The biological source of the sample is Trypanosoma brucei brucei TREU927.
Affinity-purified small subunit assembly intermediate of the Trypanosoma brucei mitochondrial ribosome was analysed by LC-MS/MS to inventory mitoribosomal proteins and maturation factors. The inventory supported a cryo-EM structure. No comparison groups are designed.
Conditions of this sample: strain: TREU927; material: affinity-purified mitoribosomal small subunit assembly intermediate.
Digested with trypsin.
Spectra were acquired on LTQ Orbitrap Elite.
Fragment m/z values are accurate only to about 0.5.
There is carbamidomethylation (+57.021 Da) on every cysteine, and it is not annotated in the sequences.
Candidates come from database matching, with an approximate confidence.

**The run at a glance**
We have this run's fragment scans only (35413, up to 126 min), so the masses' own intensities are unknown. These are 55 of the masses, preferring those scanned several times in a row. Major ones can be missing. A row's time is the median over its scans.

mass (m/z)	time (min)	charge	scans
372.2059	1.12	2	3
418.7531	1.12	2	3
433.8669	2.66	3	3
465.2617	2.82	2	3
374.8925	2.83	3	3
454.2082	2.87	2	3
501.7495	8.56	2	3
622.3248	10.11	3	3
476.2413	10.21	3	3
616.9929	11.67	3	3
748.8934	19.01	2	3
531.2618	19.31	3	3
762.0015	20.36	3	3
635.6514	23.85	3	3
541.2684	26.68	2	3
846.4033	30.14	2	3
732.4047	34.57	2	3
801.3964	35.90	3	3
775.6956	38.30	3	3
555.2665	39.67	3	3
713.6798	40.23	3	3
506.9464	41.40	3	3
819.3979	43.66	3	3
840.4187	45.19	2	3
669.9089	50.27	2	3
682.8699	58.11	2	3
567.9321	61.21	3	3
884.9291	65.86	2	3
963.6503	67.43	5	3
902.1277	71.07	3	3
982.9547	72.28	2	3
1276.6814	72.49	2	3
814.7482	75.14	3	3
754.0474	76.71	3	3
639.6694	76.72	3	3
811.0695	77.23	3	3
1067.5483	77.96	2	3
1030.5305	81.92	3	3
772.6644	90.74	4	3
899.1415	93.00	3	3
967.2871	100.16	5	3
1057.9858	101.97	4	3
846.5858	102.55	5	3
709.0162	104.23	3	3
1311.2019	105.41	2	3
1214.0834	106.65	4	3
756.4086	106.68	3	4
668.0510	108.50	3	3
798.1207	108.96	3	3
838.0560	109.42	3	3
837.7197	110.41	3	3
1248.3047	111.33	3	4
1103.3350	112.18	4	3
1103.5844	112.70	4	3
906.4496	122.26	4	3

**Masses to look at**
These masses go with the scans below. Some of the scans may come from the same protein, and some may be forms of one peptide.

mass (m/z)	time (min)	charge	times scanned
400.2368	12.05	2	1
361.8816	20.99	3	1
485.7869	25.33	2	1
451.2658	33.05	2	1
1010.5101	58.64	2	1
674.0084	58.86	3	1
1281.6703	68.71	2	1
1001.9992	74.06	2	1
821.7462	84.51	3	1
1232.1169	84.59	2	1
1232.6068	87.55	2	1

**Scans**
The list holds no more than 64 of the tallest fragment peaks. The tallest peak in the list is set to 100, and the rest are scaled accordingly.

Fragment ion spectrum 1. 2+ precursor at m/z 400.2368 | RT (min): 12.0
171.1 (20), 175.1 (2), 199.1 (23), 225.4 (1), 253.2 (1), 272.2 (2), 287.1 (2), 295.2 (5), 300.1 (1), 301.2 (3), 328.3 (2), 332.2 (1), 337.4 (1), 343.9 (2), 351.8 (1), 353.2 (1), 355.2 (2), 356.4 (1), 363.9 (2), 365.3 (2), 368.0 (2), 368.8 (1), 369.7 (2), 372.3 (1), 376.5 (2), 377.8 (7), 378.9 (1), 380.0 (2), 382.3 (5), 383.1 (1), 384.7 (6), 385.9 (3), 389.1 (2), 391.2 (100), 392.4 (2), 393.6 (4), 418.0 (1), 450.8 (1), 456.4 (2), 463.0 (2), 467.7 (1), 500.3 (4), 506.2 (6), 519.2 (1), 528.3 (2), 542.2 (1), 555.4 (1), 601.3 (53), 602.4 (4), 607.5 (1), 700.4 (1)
Peak identities: 601.3 = y5, 301.2 = y5^2, 199.1 = b2 +VV, 171.1 = a2, 391.2 = parent-H2O^2, 602.4 = y5+i
Proposed peptide: VVTDLPR - 90%
Source protein: Uncharacterized protein (Tb06.2N9.90, Q585A0)

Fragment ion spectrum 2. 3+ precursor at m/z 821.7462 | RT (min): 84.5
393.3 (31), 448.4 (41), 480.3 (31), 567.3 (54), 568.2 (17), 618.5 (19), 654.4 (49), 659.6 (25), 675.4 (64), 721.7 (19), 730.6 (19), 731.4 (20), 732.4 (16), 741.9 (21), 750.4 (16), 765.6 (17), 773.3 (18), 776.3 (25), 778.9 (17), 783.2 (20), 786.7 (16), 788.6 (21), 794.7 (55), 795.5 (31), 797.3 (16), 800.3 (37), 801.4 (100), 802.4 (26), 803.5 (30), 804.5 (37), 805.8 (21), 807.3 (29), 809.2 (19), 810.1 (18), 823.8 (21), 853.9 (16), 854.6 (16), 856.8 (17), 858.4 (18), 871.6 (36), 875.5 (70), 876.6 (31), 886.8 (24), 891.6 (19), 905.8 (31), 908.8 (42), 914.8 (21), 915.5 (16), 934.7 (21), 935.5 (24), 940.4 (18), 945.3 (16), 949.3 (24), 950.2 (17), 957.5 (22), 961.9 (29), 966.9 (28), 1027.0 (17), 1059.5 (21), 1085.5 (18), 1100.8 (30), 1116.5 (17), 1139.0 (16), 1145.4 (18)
Peak identities: 393.3 = y3 +FAR, 480.3 = y4 +S, 567.3 = y5 +S, 654.4 = y6 +S, 801.4 = y7 +F, 794.7 = y14^2, 776.3 = b8, 875.5 = b9 +V, 1059.5 = b11 +PS, 905.8 = b17^2, 949.3 = b18^2 +S, 1145.4 = b22^2, 858.4 = b9-NH3, 1027.0 = b20-H2O^2, 1100.8 = b21-H2O^2, 568.2 = y5+i, 802.4 = y7+i, 876.6 = b9+i
Proposed peptide: VVNGYADGVPSLYVDLFSSSFAR - 90%
Source protein: Uncharacterized protein (Tb06.2N9.90, Q585A0)

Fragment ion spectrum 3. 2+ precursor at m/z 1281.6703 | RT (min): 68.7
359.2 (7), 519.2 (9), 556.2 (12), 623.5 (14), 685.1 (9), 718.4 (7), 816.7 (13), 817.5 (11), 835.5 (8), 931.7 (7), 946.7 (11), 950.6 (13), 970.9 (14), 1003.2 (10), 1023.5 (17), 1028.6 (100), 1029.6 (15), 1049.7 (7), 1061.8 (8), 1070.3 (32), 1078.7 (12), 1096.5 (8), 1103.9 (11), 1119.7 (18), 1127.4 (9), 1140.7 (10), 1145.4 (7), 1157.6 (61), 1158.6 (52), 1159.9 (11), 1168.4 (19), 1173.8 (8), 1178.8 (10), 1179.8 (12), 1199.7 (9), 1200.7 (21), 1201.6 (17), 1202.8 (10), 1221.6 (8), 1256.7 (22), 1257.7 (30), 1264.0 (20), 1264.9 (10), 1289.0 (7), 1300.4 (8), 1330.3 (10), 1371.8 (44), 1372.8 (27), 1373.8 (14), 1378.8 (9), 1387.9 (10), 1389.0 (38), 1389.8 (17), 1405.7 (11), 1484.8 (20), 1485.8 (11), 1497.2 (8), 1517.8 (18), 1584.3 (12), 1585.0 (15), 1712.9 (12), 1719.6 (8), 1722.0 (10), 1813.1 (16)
Peak identities: 359.2 = y3 +AIR, 931.7 = y8, 1028.6 = y9 +P, 1157.6 = y10 +E, 1256.7 = y11 +V, 1371.8 = y12 +D, 1484.8 = y13 +I, 1712.9 = y15 +EV, 1103.9 = y20^2, 1168.4 = y21^2 +E, 1078.7 = b10, 1405.7 = b13 +IDV, 1061.8 = b10-NH3, 1173.8 = b11-H2O, 1517.8 = b14-NH3, 1029.6 = y9+i, 1158.6 = y10+i, 1372.8 = y12+i, 1485.8 = y13+i
Proposed peptide: QVEPTPVVEVIDVEPDTLQDAIR - 99%
Source protein: 40S ribosomal protein S12 (Tb10.6k15.2050, Q38AC1)

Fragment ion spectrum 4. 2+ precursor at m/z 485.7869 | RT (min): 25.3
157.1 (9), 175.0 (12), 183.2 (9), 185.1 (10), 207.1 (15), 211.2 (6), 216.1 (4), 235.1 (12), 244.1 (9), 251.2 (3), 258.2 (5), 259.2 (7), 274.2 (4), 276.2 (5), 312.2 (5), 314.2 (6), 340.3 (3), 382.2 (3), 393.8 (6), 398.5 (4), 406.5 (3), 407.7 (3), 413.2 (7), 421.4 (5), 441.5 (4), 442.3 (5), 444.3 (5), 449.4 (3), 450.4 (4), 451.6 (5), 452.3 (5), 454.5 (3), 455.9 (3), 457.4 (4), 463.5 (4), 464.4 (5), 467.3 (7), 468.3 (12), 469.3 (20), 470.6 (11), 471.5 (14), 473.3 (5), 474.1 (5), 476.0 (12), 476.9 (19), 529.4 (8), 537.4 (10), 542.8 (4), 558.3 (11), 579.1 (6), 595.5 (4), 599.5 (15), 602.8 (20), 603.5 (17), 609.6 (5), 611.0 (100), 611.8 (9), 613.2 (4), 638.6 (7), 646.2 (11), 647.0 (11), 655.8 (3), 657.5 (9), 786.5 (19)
Peak identities: 175.0 = y1 +R, 274.2 = y2 +V, 444.3 = y4 +GL, 558.3 = y5 +N, 657.5 = y6 +V, 786.5 = y7 +E, 185.1 = b2 +AL, 314.2 = b3 +E, 413.2 = b4 +V, 157.1 = a2 or y1-H2O, 476.9 = parent-H2O^2
Proposed peptide: ALEVNGLVR - 99%
Source protein: 40S ribosomal protein S12 (Tb10.6k15.2050, Q38AC1)

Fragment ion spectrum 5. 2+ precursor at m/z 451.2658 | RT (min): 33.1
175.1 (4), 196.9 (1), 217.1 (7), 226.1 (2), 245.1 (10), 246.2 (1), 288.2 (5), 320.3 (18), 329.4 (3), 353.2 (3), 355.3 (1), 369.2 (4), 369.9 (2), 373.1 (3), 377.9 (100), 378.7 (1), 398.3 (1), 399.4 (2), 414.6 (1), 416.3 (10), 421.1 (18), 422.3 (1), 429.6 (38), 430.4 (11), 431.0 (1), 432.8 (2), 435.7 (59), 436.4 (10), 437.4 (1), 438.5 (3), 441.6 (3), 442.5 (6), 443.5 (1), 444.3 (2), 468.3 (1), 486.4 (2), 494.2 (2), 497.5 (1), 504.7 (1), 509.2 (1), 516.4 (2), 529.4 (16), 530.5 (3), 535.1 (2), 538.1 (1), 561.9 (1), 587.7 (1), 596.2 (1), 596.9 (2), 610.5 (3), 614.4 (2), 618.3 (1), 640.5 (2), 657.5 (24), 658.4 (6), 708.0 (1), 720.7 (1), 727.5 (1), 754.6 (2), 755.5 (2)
Peak identities: 175.1 = y1 +R, 288.2 = y2 +L, 416.3 = y3 +Q, 529.4 = y4 +L, 657.5 = y5 +Q, 329.4 = y5^2, 754.6 = y6 +P, 377.9 = y6^2, 245.1 = b2 +FP, 614.4 = b5 +QLQ, 217.1 = a2, 530.5 = y4+i, 658.4 = y5+i
Proposed peptide: FPQLQLR - 95%
Source protein: Uncharacterized protein (Tb06.2N9.90, Q585A0)

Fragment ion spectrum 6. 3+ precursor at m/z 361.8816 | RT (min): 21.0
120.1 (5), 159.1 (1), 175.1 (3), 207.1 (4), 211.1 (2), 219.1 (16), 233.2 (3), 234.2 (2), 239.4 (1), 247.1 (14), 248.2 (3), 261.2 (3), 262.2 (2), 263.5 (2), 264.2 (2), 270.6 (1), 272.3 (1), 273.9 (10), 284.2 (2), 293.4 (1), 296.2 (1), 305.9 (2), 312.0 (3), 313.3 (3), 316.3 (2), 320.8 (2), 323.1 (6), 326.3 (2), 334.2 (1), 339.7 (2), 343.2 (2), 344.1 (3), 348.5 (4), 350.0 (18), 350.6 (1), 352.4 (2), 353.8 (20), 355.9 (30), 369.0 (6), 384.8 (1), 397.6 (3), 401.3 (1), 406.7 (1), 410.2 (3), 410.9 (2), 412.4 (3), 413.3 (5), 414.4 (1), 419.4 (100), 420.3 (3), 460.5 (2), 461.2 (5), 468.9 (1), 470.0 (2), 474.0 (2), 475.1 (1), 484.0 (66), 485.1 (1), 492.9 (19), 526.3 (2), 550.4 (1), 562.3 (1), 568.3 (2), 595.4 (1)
Peak identities: 175.1 = y1 +R, 413.3 = y3 +TH, 526.3 = y4 +L, 369.0 = y6^2 +PL, 419.4 = y7^2 +T, 492.9 = y8^2 +F, 247.1 = b2 +VF, 273.9 = y7-H2O^3, 484.0 = y8-H2O^2, 219.1 = a2, 355.9 = parent-H2O^3, 120.1 = immonium F, 414.4 = y3+i
Proposed peptide: VFTPLLTHR - 99%
Source protein: Uncharacterized protein (Tb06.2N9.90, Q585A0)

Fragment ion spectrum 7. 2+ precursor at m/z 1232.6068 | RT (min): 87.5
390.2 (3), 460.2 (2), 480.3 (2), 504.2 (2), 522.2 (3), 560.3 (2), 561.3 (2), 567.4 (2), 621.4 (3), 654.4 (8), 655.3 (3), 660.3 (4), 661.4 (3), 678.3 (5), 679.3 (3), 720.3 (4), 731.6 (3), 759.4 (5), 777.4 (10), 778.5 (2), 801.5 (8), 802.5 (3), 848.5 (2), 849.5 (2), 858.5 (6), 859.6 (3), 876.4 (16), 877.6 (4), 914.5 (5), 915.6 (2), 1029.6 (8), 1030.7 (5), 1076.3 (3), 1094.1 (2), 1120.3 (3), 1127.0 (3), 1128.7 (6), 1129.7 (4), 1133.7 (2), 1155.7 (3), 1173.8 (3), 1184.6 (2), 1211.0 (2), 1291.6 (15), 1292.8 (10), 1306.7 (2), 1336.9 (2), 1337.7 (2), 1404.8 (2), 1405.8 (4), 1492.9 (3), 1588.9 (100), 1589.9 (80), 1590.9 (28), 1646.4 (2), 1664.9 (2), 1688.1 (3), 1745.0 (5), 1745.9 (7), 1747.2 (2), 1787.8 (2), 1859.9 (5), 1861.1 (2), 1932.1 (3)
Relative to scan 2, the neutral mass is about 0.98 Da heavier. Shared peaks include scan 2's y4, y5, y6 and y7.
Peak identities: 480.3 = y4, 567.4 = y5 +S, 654.4 = y6 +S, 801.5 = y7 +F, 914.5 = y8 +L, 1029.6 = y9 +D, 1128.7 = y10 +V, 1291.6 = y11 +Y, 1404.8 = y12 +L, 1588.9 = y14 +PS, 1745.0 = y16 +GV, 1859.9 = y17 +D, 1076.3 = y20^2 +GYA, 720.3 = b7, 777.4 = b8 +G, 876.4 = b9 +V, 1173.8 = b12 +PSL, 759.4 = b8-H2O, 858.5 = b9-H2O, 1155.7 = b12-H2O, 848.5 = a9, 655.3 = y6+i, 778.5 = b8+i, 802.5 = y7+i, 877.6 = b9+i, 915.6 = y8+i, 1030.7 = y9+i, 1129.7 = y10+i, 1292.8 = y11+i, 1589.9 = y14+i, 1861.1 = y17+i
Proposed peptide: VVN[Deamidated]GYADGVPSLYVDLFSSSFAR - 85%
Source protein: Uncharacterized protein (Tb06.2N9.90, Q585A0)

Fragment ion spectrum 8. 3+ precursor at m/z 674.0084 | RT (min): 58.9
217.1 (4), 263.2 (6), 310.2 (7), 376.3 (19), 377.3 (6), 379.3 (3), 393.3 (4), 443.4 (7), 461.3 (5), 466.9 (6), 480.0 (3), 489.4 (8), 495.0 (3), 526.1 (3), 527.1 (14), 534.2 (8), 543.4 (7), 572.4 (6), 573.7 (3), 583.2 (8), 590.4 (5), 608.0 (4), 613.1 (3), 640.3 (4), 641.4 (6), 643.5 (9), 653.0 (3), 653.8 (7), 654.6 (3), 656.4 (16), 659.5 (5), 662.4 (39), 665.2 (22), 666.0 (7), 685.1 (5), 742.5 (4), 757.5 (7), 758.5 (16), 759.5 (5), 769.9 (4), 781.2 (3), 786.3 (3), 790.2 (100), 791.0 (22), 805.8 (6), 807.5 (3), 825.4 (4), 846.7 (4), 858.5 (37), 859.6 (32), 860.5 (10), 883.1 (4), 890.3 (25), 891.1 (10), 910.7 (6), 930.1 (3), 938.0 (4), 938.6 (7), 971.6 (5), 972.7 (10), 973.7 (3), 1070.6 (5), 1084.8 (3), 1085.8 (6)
Peak identities: 393.3 = y3 +FAR, 641.4 = y11^2, 790.2 = y14^2 +PLS, 527.1 = y14^3, 890.3 = y16^2 +SI, 376.3 = y3-NH3, 377.3 = y3-NH3+i
Proposed peptide: QLSIPLSSFDSHSLDFAR - 98%
Source protein: Uncharacterized protein (Tb06.2N9.90, Q585A0)

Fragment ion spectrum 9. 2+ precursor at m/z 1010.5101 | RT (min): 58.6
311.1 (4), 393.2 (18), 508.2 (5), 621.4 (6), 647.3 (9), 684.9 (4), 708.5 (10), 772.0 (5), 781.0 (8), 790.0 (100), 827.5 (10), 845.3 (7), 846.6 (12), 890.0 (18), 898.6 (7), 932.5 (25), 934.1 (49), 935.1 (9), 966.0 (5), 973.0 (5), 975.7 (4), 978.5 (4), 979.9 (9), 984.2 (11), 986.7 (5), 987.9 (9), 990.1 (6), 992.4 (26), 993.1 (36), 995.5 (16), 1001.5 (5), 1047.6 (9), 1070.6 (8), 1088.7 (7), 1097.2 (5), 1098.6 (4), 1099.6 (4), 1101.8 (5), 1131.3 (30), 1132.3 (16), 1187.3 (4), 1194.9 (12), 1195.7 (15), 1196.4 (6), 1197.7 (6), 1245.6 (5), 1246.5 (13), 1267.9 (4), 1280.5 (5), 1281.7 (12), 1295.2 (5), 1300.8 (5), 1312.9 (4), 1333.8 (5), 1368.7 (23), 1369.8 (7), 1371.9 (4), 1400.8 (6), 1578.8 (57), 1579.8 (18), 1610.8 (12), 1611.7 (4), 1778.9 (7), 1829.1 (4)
Same neutral mass as scan 8, in a different charge state and at about the same time. Recurring here: scan 8's y3, y14^2 and y16^2.
Peak identities: 393.2 = y3 +FAR, 508.2 = y4 +D, 621.4 = y5 +L, 708.5 = y6 +S, 932.5 = y8 +SH, 1047.6 = y9 +D, 1281.7 = y11 +SF, 1368.7 = y12 +S, 684.9 = y12^2, 1578.8 = y14 +PL, 790.0 = y14^2, 846.6 = y15^2 +I, 1778.9 = y16 +S, 890.0 = y16^2, 1088.7 = b10, 1312.9 = b12 +SH, 827.5 = y7-H2O, 781.0 = y14-H2O^2, 311.1 = b3-H2O, 1070.6 = b10-H2O, 1610.8 = b15-NH3, 1829.1 = b17-NH3, 1001.5 = parent-H2O^2, 1369.8 = y12+i, 1579.8 = y14+i, 1611.7 = b15-NH3+i
Proposed peptide: QLSIPLSSFDSHSLDFAR - 99%
Source protein: Uncharacterized protein (Tb06.2N9.90, Q585A0)

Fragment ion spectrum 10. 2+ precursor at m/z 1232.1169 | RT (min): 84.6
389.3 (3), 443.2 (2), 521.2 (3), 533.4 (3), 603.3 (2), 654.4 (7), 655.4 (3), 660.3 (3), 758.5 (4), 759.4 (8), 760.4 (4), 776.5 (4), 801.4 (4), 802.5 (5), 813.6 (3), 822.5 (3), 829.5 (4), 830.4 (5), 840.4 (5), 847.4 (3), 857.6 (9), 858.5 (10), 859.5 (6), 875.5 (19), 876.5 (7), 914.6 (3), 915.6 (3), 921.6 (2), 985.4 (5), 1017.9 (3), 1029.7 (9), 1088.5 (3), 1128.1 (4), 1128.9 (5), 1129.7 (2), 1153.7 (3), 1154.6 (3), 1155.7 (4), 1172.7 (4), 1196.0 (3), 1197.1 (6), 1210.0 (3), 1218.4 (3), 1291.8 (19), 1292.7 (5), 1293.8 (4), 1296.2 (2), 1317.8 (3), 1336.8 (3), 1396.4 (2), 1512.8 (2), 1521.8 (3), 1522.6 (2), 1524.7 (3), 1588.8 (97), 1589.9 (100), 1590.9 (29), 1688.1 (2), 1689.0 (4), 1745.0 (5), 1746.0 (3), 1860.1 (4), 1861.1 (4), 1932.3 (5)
The same neutral mass as scan 2, in a different charge state and at about the same time. Recurring here: scan 2's b8, b9, y6 and y7.
Peak identities: 654.4 = y6, 801.4 = y7 +F, 914.6 = y8 +L, 1029.7 = y9 +D, 1291.8 = y11 +YV, 1588.8 = y14 +PSL, 1688.1 = y15 +V, 1745.0 = y16 +G, 1860.1 = y17 +D, 533.4 = b5, 776.5 = b8 +ADG, 875.5 = b9 +V, 1172.7 = b12 +PSL, 758.5 = b8-H2O, 759.4 = b8-NH3, 857.6 = b9-H2O, 858.5 = b9-NH3, 1155.7 = b12-NH3, 1317.8 = b13-H2O, 847.4 = a9, 655.4 = y6+i, 760.4 = b8-NH3+i, 859.5 = b9-NH3+i, 876.5 = b9+i, 1292.7 = y11+i, 1589.9 = y14+i, 1746.0 = y16+i, 1861.1 = y17+i
Proposed peptide: VVNGYADGVPSLYVDLFSSSFAR - 99%
Source protein: Uncharacterized protein (Tb06.2N9.90, Q585A0)

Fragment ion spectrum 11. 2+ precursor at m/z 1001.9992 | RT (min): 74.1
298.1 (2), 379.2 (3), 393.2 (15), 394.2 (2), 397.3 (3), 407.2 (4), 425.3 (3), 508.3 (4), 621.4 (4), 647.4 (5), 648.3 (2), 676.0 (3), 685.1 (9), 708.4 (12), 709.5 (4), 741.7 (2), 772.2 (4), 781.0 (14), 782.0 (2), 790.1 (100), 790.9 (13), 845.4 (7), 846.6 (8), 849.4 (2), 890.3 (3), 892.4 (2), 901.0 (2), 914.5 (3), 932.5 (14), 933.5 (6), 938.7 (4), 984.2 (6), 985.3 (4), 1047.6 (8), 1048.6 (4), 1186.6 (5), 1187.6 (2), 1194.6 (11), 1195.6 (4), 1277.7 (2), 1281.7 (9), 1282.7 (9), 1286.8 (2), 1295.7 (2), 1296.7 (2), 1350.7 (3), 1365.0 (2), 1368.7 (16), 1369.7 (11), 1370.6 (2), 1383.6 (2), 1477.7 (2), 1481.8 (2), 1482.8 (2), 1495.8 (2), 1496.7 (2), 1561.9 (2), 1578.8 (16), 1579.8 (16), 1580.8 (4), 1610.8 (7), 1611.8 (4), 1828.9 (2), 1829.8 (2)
Relative to scan 9, the neutral mass is about 17.02 Da lighter. Shared peaks include that scan's y8, y9, y11, y12, y12^2, y14, y14^2 and y15^2. Moved by the same mass: scan 9's b12 to 1295.7.
Peak identities: 393.2 = y3 +FAR, 508.3 = y4 +D, 621.4 = y5 +L, 708.4 = y6 +S, 845.4 = y7 +H, 932.5 = y8 +S, 1047.6 = y9 +D, 1194.6 = y10 +F, 1281.7 = y11 +S, 1368.7 = y12 +S, 685.1 = y12^2, 1481.8 = y13 +L, 1578.8 = y14 +P, 790.1 = y14^2, 846.6 = y15^2 +I, 425.3 = b4, 1295.7 = b12, 1495.8 = b14 +SL, 1610.8 = b15 +D, 1828.9 = b17 +FA, 914.5 = y8-H2O, 1350.7 = y12-H2O, 781.0 = y14-H2O^2, 407.2 = b4-H2O, 1277.7 = b12-H2O, 1477.7 = b14-H2O, 397.3 = a4, 394.2 = y3+i, 709.5 = y6+i, 933.5 = y8+i, 1048.6 = y9+i, 1195.6 = y10+i, 1296.7 = b12+i, 1369.7 = y12+i, 1482.8 = y13+i, 1496.7 = b14+i, 1579.8 = y14+i, 1611.8 = b15+i
Proposed peptide: [Gln->pyro-Glu]-QLSIPLSSFDSHSLDFAR - 99%
Source protein: Uncharacterized protein (Tb06.2N9.90, Q585A0)

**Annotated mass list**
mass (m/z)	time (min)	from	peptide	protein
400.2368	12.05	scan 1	VVTDLPR	Tb06.2N9.90
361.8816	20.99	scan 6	VFTPLLTHR	Tb06.2N9.90
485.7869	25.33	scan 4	ALEVNGLVR	40S ribosomal protein S12 (Q38AC1)
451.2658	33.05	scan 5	FPQLQLR	Tb06.2N9.90
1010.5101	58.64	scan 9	QLSIPLSSFDSHSLDFAR	Tb06.2N9.90
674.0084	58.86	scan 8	QLSIPLSSFDSHSLDFAR	Tb06.2N9.90
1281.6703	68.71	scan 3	QVEPTPVVEVIDVEPDTLQDAIR	40S ribosomal protein S12 (Q38AC1)
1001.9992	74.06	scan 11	[Gln->pyro-Glu]-QLSIPLSSFDSHSLDFAR	Tb06.2N9.90
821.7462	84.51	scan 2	VVNGYADGVPSLYVDLFSSSFAR	Tb06.2N9.90
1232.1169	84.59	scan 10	VVNGYADGVPSLYVDLFSSSFAR	Tb06.2N9.90
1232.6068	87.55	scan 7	VVN[Deamidated]GYADGVPSLYVDLFSSSFAR	Tb06.2N9.90

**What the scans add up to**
- Scans 1, 2, 5, 6, 7, 8, 9, 10 and 11: 5 peptides of Uncharacterized protein (Tb06.2N9.90, Q585A0). These scans cover residues 5-13, 20-26, 38-55, 96-102 and 136-158 of its 439 residues.
- Scans 3 and 4: 2 peptides of 40S ribosomal protein S12 (Tb10.6k15.2050, Q38AC1). These scans cover residues 10-32 and 38-46 of its 142 residues.